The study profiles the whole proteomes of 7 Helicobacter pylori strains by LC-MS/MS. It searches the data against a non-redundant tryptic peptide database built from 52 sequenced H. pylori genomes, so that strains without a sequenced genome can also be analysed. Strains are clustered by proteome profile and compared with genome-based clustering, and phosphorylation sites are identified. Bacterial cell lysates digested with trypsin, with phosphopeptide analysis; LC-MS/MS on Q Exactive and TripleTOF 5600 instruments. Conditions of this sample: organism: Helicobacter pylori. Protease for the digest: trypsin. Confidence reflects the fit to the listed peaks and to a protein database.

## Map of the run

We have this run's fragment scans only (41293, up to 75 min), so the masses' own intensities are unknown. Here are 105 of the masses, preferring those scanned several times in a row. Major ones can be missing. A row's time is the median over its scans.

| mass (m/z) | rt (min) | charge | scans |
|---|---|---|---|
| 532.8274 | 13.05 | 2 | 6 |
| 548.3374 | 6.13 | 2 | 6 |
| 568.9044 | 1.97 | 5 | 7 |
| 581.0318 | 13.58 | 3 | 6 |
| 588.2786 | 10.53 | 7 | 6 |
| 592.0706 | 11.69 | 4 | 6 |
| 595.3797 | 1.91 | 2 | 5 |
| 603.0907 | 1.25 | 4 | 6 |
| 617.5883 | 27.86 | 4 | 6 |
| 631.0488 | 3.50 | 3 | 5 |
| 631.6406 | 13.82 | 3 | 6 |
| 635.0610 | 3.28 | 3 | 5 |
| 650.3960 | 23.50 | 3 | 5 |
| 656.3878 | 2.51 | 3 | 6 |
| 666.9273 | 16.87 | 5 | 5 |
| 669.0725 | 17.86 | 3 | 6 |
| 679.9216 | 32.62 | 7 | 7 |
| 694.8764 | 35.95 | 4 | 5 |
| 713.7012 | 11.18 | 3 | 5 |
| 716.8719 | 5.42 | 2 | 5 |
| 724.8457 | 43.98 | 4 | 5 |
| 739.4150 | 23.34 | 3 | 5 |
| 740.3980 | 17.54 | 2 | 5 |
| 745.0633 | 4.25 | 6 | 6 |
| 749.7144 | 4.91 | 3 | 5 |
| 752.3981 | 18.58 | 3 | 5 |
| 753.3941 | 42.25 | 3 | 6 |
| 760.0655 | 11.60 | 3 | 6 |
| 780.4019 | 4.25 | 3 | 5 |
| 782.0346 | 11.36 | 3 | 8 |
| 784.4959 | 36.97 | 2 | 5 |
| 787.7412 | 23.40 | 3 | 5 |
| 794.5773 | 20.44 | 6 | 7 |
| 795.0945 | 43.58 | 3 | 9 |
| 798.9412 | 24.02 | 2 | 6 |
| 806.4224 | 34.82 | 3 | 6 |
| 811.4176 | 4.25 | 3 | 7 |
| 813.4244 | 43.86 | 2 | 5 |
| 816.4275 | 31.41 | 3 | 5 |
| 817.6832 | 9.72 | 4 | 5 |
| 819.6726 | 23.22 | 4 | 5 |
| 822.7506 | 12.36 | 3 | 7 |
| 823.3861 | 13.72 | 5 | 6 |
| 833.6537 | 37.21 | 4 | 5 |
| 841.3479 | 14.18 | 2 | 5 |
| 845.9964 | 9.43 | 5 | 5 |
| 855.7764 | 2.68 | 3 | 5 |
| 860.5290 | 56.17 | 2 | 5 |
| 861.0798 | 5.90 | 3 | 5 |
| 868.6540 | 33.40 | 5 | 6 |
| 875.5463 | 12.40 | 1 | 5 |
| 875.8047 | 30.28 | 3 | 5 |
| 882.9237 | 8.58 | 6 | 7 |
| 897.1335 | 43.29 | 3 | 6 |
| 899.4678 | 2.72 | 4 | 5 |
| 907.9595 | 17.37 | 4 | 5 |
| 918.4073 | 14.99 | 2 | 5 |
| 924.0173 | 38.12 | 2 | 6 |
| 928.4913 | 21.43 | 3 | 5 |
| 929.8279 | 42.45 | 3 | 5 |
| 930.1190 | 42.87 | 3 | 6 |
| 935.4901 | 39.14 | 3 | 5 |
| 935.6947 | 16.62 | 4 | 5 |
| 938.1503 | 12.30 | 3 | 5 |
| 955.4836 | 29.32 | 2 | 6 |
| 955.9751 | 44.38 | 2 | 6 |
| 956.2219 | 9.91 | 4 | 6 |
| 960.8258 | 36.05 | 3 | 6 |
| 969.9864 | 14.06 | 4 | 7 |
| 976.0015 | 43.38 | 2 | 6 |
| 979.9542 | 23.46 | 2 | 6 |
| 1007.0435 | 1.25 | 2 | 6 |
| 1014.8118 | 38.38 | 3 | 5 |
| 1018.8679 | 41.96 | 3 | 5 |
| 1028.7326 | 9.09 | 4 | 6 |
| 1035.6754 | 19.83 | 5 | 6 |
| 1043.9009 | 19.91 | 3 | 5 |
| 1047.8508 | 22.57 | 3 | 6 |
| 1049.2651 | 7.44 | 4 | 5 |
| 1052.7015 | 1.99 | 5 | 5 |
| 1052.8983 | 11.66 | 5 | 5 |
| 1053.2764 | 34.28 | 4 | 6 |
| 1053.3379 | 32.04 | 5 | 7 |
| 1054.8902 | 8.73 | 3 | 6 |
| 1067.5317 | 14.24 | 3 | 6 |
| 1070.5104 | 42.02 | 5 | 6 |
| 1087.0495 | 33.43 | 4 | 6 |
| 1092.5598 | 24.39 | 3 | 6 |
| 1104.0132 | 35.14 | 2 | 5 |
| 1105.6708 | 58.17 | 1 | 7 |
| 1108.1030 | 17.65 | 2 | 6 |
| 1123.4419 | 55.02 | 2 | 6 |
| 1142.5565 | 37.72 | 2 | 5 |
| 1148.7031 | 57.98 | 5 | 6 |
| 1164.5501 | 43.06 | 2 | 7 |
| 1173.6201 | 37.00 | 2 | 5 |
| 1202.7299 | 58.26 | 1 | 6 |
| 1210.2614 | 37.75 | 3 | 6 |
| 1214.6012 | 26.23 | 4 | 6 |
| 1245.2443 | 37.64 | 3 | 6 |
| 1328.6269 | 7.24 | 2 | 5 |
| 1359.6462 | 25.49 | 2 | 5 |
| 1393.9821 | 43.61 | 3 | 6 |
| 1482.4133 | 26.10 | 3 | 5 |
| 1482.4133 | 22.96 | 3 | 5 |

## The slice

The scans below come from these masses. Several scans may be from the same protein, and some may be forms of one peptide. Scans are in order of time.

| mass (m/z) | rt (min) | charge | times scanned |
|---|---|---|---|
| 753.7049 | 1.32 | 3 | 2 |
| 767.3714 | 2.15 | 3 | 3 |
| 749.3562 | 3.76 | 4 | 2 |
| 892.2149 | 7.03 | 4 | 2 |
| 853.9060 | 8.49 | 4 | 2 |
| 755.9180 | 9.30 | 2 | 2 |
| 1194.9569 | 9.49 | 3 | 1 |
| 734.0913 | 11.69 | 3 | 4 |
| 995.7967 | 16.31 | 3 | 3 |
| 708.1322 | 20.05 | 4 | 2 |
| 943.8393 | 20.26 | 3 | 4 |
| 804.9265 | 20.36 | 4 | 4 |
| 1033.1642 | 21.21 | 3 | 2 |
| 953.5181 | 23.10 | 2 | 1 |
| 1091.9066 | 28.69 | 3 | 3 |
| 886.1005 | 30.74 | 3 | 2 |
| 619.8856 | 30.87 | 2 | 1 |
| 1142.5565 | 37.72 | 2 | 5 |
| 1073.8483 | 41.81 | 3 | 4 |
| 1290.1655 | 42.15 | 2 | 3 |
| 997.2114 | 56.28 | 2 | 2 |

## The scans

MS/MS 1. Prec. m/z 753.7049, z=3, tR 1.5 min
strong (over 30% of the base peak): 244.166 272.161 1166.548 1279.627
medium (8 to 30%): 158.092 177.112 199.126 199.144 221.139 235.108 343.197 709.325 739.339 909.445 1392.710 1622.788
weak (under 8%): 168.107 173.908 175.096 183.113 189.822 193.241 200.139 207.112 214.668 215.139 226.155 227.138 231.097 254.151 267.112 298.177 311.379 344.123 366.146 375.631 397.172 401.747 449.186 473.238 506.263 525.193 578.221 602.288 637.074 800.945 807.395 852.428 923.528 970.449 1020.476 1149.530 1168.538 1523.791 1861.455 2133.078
Proposed peptide: [Carbamidomethyl]-TLAYMTELIEQGIHEYYK
Confidence: outside chance, 35%
Alternatives: [Carbamidomethyl]-TLAYMTEIIEQGIHEYYK [outside chance, 35%]; something else [outside chance, 30%]
The I/L forms fit the peaks equally well.
From: Methyl-accepting chemotaxis protein TlpB (tlpB, A0A7K1NYX8), if the peptide is right
Interpreted peaks under the best match:
int(AY-CO): 207.112
int(TE): 231.097
int(AY): 235.108
a2: 244.166
b2-H2O: 254.151
b2: 272.161
b3: 343.197
int(AYM): 366.146
y3: 473.238
b4: 506.263
y4: 602.288
y5: 739.339
y6: 852.428
y7: 909.445
y8-NH3: 1020.476
y9-NH3: 1149.530
y9: 1166.548
y10: 1279.627
y11: 1392.710
y13: 1622.788

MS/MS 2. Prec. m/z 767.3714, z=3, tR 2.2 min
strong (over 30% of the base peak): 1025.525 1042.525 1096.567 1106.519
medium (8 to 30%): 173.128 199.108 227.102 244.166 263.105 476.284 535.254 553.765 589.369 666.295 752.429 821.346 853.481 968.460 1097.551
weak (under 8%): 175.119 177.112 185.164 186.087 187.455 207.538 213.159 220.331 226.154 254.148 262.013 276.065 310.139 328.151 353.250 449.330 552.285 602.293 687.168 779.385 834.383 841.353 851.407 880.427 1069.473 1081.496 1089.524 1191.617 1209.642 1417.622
Proposed peptide: VLC[Carbamidomethyl]DFDAFLLPETLMSGM[Oxidation]PK
Confidence: probable, 90%
Alternatives: none found
From: a variant or close relative of Uncharacterized protein (F7218_05970, A0A7K1P129)
Interpreted peaks:
a2: 185.164
b2: 213.159
y2-H2O: 226.154
y2: 244.166
int(PET-H2O): 310.139
int(PET): 328.151
y5: 535.254
y10 2+: 553.765
y6-CH4SO: 602.293
y6: 666.295
y7: 779.385
b7: 821.346
y8: 880.427
y10-CH4SO: 1042.525
b9: 1081.496
y10: 1106.519

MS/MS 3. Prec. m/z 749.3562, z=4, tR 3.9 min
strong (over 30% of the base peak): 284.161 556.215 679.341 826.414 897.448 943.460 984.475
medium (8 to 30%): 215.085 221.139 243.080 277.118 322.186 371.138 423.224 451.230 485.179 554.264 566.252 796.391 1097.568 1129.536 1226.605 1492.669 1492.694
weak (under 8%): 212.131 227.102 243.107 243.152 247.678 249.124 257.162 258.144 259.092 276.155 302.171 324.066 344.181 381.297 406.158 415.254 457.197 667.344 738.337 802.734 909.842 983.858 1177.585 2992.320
Proposed peptide: STIIVGHPEENEGEFEELSAFLDEFR
Confidence: secure, 99%
Alternatives: none found
From: Ribosomal protein uS12 methylthiotransferase RimO (rimO, A0AAE7TSG5)
Interpreted peaks:
int(PE): 227.102
int(EF-CO): 249.124
int(EE): 259.092
int(EF): 277.118
b3-H2O: 284.161
b3: 302.171
y2: 322.186
int(EFE): 406.158
b4: 415.254
y3: 451.230
y4: 566.252
y5: 679.341
b14-NH3 2+: 738.337
y6: 826.414
y7: 897.448
y8: 984.475
y9: 1097.568
b11: 1177.585
y10: 1226.605
b14: 1492.694

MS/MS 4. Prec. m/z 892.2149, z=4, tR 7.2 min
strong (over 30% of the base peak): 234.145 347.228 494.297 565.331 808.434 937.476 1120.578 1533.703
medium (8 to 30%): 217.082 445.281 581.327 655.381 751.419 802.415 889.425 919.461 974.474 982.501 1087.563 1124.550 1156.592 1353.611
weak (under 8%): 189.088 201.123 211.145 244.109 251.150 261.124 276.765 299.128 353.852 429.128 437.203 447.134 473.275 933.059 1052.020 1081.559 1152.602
Proposed peptide: AEIM[Oxidation]DLLSPIGGVYQAGTLSGNPLAVC[Carbamidomethyl]AGLSALYK
Confidence: uncertain, 60%
Alternatives: something else [uncertain, 40%]
From: Glutamate-1-semialdehyde 2,1-aminomutase (hemL, Q9ZMD0), if the peptide is right
Interpreted peaks:
y4: 494.297
y5: 581.327
b8: 889.425
y9: 982.501
y10: 1081.559
y11: 1152.602
b11: 1156.592

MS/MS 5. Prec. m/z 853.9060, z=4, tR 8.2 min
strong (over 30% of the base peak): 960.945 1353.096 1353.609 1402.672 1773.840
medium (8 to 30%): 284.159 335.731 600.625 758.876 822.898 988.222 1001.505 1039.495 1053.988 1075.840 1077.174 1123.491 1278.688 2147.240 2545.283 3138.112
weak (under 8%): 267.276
Proposed peptide: STIIVGHPEENEGEFEELSAFLDEFRFDR
Confidence: uncertain, 60%
Alternatives: something else [uncertain, 40%]
From: Ribosomal protein uS12 methylthiotransferase RimO (rimO, A0AAE7TSG5), if the peptide is right
Interpreted peaks:
b3-H2O: 284.159
y13 2+: 822.898
y15 2+: 960.945
y17 2+: 1053.988
y22 2+: 1353.096
y22 2+ iso1: 1353.609
y11: 1402.672
y14: 1773.840

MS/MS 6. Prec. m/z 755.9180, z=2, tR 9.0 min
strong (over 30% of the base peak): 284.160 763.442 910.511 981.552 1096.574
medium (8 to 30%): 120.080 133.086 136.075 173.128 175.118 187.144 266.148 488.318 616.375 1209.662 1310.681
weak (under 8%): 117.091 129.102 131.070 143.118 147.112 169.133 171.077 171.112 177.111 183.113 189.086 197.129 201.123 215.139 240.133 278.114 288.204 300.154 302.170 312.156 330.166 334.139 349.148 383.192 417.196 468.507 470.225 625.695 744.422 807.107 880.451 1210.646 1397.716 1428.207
Proposed peptide: ISTIDAFFQSILR
Confidence: secure, 99%
Alternatives: none found
From: DNA 3'-5' helicase (F7218_02680, A0A7K1NZC2)
Interpreted peaks:
immonium F: 120.080
int(ST-H2O): 171.077
a2: 173.128
y1: 175.118
b2-H2O: 183.113
int(TI-CO): 187.144
int(ST): 189.086
int(TI-H2O): 197.129
b2: 201.123
int(TI): 215.139
b3-H2O: 284.160
y2: 288.204
int(IDA): 300.154
b3: 302.170
int(TID-H2O): 312.156
int(TID): 330.166
int(DAF): 334.139
int(STID): 417.196
y4: 488.318
y5: 616.375
y6: 763.442
y7: 910.511
y8: 981.552
y9: 1096.574
y10: 1209.662

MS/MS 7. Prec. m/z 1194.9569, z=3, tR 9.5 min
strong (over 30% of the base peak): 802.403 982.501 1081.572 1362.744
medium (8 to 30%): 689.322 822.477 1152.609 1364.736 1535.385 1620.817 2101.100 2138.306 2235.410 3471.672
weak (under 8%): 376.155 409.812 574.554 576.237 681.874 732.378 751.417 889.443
Proposed peptide: AEIMDLLSPIGSVYQAGTLSGNPLAVC[Carbamidomethyl]AGLSALYK via the M+3 peak
Confidence: uncertain, 60%
Alternatives: something else [uncertain, 40%]
From: a variant or close relative of Glutamate-1-semialdehyde 2,1-aminomutase (hemL, Q9ZMD0), if the peptide is right
Interpreted peaks:
y13 2+: 681.874
y8: 822.477
y9: 982.501
y10: 1081.572
y11: 1152.609
y13: 1362.744

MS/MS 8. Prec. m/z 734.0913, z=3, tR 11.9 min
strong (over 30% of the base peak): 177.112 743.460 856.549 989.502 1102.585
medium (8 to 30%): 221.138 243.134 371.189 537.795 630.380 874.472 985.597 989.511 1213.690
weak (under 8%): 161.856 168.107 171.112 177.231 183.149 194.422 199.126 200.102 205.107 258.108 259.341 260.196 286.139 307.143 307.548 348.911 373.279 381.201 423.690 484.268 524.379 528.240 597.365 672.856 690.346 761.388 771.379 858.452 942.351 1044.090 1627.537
Proposed peptide: IPLNEHGLLDLEILEQILK
Confidence: secure, 99%
Alternatives: none found
From: Cysteine desulfurase (BIZ48_05495, A0A1Q9J8T5)
Interpreted peaks:
int(GL): 171.112
a2: 183.149
int(LE): 243.134
int(EQ): 258.108
y2: 260.196
int(LEQ): 371.189
y3: 373.279
b7 2+: 381.201
y5: 630.380
b12 2+: 672.856
y6: 743.460
b7: 761.388
y7: 856.549
b8: 874.472
y8: 985.597
y18 2+: 1044.090
b10: 1102.585
y10: 1213.690

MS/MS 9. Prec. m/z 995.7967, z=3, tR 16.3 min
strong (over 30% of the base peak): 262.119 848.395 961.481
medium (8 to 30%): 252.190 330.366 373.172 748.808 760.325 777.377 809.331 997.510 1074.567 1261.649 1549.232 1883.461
Proposed peptide: NFNYESSFLNESQGFFILAQDC[Carbamidomethyl]LNK
Confidence: uncertain, 60%
Alternatives: something else [uncertain, 40%]
From: Plasminogen-binding protein PgbB (pgbB, O25534), if the peptide is right
Interpreted peaks:
b2: 262.119
y6-NH3: 760.325
y7: 848.395
y8: 961.481
y9: 1074.567

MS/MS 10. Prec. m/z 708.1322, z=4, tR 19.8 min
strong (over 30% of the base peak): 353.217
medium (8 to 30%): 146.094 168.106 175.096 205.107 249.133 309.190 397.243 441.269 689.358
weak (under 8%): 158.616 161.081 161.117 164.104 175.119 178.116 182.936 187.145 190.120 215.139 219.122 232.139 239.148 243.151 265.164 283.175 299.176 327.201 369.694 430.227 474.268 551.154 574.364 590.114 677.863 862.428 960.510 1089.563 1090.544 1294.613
Proposed peptide: DAVSKVDFILPSLNQLEGTITNIEGR
Confidence: probable, 90%
Alternatives: none found
From: NADH dehydrogenase (B0X69_08510, A0A4Y4WQZ7)
Interpreted peaks:
y1: 175.119
y2: 232.139
y4: 474.268
y6: 689.358
b8: 862.428
y9: 960.510
y10: 1089.563

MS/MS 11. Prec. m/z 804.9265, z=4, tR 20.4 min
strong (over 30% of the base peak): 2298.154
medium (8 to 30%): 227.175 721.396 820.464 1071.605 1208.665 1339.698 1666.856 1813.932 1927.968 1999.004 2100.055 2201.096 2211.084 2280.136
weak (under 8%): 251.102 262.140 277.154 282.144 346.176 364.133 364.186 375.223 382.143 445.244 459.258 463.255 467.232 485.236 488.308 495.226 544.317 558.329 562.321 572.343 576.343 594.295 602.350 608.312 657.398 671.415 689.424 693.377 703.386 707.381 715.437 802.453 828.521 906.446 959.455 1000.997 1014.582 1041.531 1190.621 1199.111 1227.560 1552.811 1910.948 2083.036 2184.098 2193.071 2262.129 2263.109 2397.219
Proposed peptide: LLMSYLVVPTTANFNNVMHGGELLNLLDK
Confidence: secure, 99%
Alternatives: none found
From: Protein VdlD (vdlD, P0A0Q7)
Interpreted peaks:
b2: 227.175
int(SY): 251.102
y2: 262.140
int(YL): 277.154
int(SYL-H2O): 346.176
int(MSY-H2O): 364.133
int(SYL): 364.186
y3: 375.223
int(MSY): 382.143
b4: 445.244
int(SYLV): 463.255
int(PTTAN): 485.236
y4: 488.308
int(LMSY): 495.226
y5: 602.350
b5: 608.312
b6-H2O: 703.386
y6: 715.437
b6: 721.396
b7-H2O: 802.453
b7: 820.464
y7: 828.521
y9: 1014.582
y19-H2O 2+: 1041.531
y10: 1071.605
y22 2+: 1199.111
y11: 1208.665
y12: 1339.698
y14: 1552.811
y15: 1666.856
y16: 1813.932
y17-NH3: 1910.948
y17: 1927.968
y18: 1999.004
y19-NH3: 2083.036
y19: 2100.055
y20-NH3: 2184.098
y20: 2201.096
y21-H2O: 2280.136
y21: 2298.154
y22: 2397.219

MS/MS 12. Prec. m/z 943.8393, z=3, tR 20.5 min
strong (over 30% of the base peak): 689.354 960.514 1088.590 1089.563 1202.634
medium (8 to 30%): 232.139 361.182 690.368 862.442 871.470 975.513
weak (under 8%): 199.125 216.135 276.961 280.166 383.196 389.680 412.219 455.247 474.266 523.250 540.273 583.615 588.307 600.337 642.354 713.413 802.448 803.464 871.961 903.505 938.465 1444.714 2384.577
The same neutral mass as scan 10, in a different charge state. The peaks in common include that scan's b8, y2, y4, y6, y9 and y10.
Proposed peptide: DAVSKVDFILPSLNQLEGTITNIEGR
Confidence: secure, 99%
Alternatives: none found
From: NADH dehydrogenase (B0X69_08510, A0A4Y4WQZ7)
Interpreted peaks:
int(SK): 216.135
y2: 232.139
y3: 361.182
int(PSLN): 412.219
y4: 474.266
int(PSLNQ): 540.273
y5: 588.307
b6: 600.337
y6: 689.354
y7: 802.448
b8: 862.442
y16 2+: 871.470
y8: 903.505
y9: 960.514
b9: 975.513
b10: 1088.590
y10: 1089.563
y11: 1202.634
y13: 1444.714

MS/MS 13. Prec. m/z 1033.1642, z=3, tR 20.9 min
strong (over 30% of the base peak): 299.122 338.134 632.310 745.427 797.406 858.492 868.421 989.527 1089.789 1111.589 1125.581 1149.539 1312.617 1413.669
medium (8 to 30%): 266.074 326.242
Proposed peptide: ISVDNEEIPIMDGSALTYC[Carbamidomethyl]MLLDEAGIK
Confidence: uncertain, 60%
Alternatives: something else [uncertain, 40%]
From: UDP-3-O-acyl-N-acetylglucosamine deacetylase (lpxC, O25692), if the peptide is right
Interpreted peaks:
y8: 858.492
y9: 989.527
y11: 1312.617
b13: 1413.669

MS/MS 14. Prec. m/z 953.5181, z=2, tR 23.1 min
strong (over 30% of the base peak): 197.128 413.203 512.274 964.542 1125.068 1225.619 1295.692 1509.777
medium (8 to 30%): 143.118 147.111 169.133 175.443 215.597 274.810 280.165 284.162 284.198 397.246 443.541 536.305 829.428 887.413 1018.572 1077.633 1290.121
Proposed peptide: VPSLDVSMIDLSLFLEK
Confidence: secure, 99%
Alternatives: none found
From: Glyceraldehyde-3-phosphate dehydrogenase (BB451_06975, A0AB73RDJ8)
Interpreted peaks:
y1: 147.111
a2: 169.133
b2: 197.128
b3: 284.162
b4: 397.246
int(PSLD): 413.203
b5: 512.274
y4: 536.305
b8: 829.428
y8: 964.542
y9: 1077.633
y11: 1295.692
y13: 1509.777

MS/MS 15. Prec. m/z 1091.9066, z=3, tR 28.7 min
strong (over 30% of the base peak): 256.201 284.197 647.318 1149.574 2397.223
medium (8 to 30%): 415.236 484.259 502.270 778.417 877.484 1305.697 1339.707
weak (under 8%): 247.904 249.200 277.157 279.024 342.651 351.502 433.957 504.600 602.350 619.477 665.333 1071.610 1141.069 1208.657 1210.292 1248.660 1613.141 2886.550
Proposed peptide: [Carbamidomethyl]-LLMSYLVVPTTANFNNVMHGGELLNLLDK
Confidence: uncertain, 40%
Alternatives: something else [uncertain, 60%]
From: Protein VdlD (vdlD, P0A0Q7), if the peptide is right
Interpreted peaks:
a2: 256.201
int(YL): 277.157
b2: 284.197
b3: 415.236
b4-H2O: 484.259
b4: 502.270
y5: 602.350
b5-H2O: 647.318
b5: 665.333
b6: 778.417
b7: 877.484
y10: 1071.610
y21-NH3 2+: 1141.069
y21 2+: 1149.574
y11: 1208.657
y23 2+: 1248.660
y12: 1339.707
y22: 2397.223

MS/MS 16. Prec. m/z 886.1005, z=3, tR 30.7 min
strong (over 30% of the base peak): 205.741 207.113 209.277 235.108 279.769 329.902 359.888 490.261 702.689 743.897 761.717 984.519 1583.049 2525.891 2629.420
Proposed peptide: AYFLEQSDSEIFELIFEEYKR
Confidence: uncertain, 60%
Alternatives: something else [uncertain, 40%]
From: a variant or close relative of Serine hydroxymethyltransferase (glyA, P56089), if the peptide is right
Interpreted peaks:
a2: 207.113
b2: 235.108
y11 2+: 743.897
y7: 984.519

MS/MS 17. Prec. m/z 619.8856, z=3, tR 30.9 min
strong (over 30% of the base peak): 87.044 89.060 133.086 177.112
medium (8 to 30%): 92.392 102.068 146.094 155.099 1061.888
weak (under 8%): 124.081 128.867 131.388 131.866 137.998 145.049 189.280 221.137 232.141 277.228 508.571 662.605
Proposed peptide: unidentified

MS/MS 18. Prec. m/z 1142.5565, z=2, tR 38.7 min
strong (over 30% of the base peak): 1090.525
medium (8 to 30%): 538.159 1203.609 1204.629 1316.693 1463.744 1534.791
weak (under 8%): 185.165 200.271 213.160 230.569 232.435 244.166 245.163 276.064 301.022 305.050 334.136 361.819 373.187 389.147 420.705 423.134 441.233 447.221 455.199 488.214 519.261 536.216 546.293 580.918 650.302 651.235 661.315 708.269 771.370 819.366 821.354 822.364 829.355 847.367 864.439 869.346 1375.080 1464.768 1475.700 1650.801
Compared with scan 2, the neutral mass is about 15.99 Da lighter. Shared peaks include scan 2's b2, b7 and y2. Moved by the same mass: that scan's y5 to 519.261, y6 to 650.302, y8 to 864.439, y10 to 1090.525.
Proposed peptide: VLC[Carbamidomethyl]DFDAFLLPETLMSGMPK
Confidence: secure, 99%
Alternatives: none found
From: a variant or close relative of Uncharacterized protein (F7218_05970, A0A7K1P129)
Interpreted peaks:
a2: 185.165
b2: 213.160
y2: 244.166
int(C[Carbamidomethyl]D): 276.064
int(FDA): 334.136
b3: 373.187
int(LC[Carbamidomethyl]D): 389.147
int(C[Carbamidomethyl]DF): 423.134
int(LPET): 441.233
int(DAFL): 447.221
b4: 488.214
y5: 519.261
int(LC[Carbamidomethyl]DF): 536.216
int(C[Carbamidomethyl]DFD): 538.159
y6: 650.302
b7: 821.354
y8: 864.439
y10: 1090.525
y11: 1203.609
y12: 1316.693
y13: 1463.744
y14: 1534.791

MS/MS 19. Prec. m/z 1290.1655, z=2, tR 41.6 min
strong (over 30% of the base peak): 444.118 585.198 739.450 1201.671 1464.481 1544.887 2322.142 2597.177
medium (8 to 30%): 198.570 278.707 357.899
Proposed peptide: EGC[Carbamidomethyl]DLFIEAPVFFTTIALGHTIK
Confidence: uncertain, 60%
Alternatives: something else [uncertain, 40%]
From: Chaperone protein DnaJ (dnaJ, A0A1Q2PQG5), if the peptide is right
Interpreted peaks:
b4-H2O: 444.118
y7: 739.450
y11: 1201.671
y14: 1544.887

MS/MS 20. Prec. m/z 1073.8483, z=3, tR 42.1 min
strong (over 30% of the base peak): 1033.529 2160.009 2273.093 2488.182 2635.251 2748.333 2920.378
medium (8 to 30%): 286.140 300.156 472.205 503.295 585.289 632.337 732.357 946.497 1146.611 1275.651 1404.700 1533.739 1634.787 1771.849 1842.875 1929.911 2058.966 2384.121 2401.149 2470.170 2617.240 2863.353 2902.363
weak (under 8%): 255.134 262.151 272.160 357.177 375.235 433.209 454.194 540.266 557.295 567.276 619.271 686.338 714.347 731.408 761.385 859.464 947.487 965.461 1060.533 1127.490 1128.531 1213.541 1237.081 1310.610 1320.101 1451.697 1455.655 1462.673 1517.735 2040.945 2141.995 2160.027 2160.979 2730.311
Proposed peptide: DAIGDLFSQITESAHTEEELSSQVEQLSR
Confidence: secure, 99%
Alternatives: none found
From: Methyl-accepting chemotaxis protein TlpB (tlpB, A0A7K1NYX8)
Interpreted peaks:
y2: 262.151
a3: 272.160
int(IGD): 286.140
b3: 300.156
b4: 357.177
y3: 375.235
int(GDLF): 433.209
b5-H2O: 454.194
b5: 472.205
y4: 503.295
a6: 557.295
b6-H2O: 567.276
b6: 585.289
y5: 632.337
b7-H2O: 714.347
y6: 731.408
b7: 732.357
y7: 859.464
y8: 946.497
y17 2+: 965.461
y9: 1033.529
b10: 1060.533
y10: 1146.611
y11: 1275.651
y12: 1404.700
y26-H2O 2+: 1451.697
y13: 1533.739
y14: 1634.787
y15: 1771.849
y16: 1842.875
y17: 1929.911
y18-H2O: 2040.945
y18: 2058.966
y19-H2O: 2141.995
y19: 2160.009
y20: 2273.093
y21-NH3: 2384.121
y21: 2401.149
y22-H2O: 2470.170
y22: 2488.182
y23-H2O: 2617.240
y23: 2635.251
y24-H2O: 2730.311
y24: 2748.333
y25: 2863.353
y26-H2O: 2902.363
y26: 2920.378

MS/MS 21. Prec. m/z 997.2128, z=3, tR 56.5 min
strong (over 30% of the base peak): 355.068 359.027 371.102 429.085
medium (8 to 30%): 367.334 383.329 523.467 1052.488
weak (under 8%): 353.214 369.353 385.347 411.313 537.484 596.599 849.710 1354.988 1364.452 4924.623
Proposed peptide: no reliable match

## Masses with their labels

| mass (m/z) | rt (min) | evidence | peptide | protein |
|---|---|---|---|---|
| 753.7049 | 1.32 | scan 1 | [Carbamidomethyl]-TLAYMTELIEQGIHEYYK (only a guess) | tlpB, if the peptide is right |
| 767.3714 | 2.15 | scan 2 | VLC[Carbamidomethyl]DFDAFLLPETLMSGM[Oxidation]PK | a variant or close relative of Uncharacterized protein (A0A7K1P129) |
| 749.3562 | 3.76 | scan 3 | STIIVGHPEENEGEFEELSAFLDEFR | rimO |
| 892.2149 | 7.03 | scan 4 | AEIM[Oxidation]DLLSPIGGVYQAGTLSGNPLAVC[Carbamidomethyl]AGLSALYK (uncertain) | hemL, if the peptide is right |
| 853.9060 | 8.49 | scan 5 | STIIVGHPEENEGEFEELSAFLDEFRFDR (uncertain) | rimO, if the peptide is right |
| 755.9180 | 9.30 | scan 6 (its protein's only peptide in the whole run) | ISTIDAFFQSILR | DNA 3'-5' helicase (A0A7K1NZC2) (rests on one peptide) |
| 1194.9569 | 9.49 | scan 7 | AEIMDLLSPIGSVYQAGTLSGNPLAVC[Carbamidomethyl]AGLSALYK via the M+3 peak (uncertain) | a variant or close relative of hemL, if the peptide is right |
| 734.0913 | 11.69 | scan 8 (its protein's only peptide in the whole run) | IPLNEHGLLDLEILEQILK | Cysteine desulfurase (A0A1Q9J8T5) (rests on one peptide) |
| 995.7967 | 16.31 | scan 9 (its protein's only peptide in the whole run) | NFNYESSFLNESQGFFILAQDC[Carbamidomethyl]LNK (uncertain) | pgbB, if the peptide is right (rests on one peptide) |
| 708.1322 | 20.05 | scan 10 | DAVSKVDFILPSLNQLEGTITNIEGR | NADH dehydrogenase (A0A4Y4WQZ7) |
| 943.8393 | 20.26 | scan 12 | DAVSKVDFILPSLNQLEGTITNIEGR | NADH dehydrogenase (A0A4Y4WQZ7) |
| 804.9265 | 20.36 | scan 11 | LLMSYLVVPTTANFNNVMHGGELLNLLDK | vdlD |
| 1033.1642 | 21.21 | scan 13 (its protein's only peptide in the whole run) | ISVDNEEIPIMDGSALTYC[Carbamidomethyl]MLLDEAGIK (uncertain) | lpxC, if the peptide is right (rests on one peptide) |
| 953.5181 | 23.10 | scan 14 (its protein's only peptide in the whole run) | VPSLDVSMIDLSLFLEK | Glyceraldehyde-3-phosphate dehydrogenase (A0AB73RDJ8) (rests on one peptide) |
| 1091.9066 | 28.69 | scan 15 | [Carbamidomethyl]-LLMSYLVVPTTANFNNVMHGGELLNLLDK (only a guess) | vdlD, if the peptide is right |
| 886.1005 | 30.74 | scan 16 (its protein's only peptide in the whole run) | AYFLEQSDSEIFELIFEEYKR (uncertain) | a variant or close relative of glyA, if the peptide is right (rests on one peptide) |
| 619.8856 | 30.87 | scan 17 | unknown | - |
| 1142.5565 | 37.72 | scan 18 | VLC[Carbamidomethyl]DFDAFLLPETLMSGMPK | a variant or close relative of Uncharacterized protein (A0A7K1P129) |
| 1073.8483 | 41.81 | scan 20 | DAIGDLFSQITESAHTEEELSSQVEQLSR | tlpB |
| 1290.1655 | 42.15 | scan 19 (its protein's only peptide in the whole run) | EGC[Carbamidomethyl]DLFIEAPVFFTTIALGHTIK (uncertain) | dnaJ, if the peptide is right (rests on one peptide) |
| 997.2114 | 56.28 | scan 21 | unknown | - |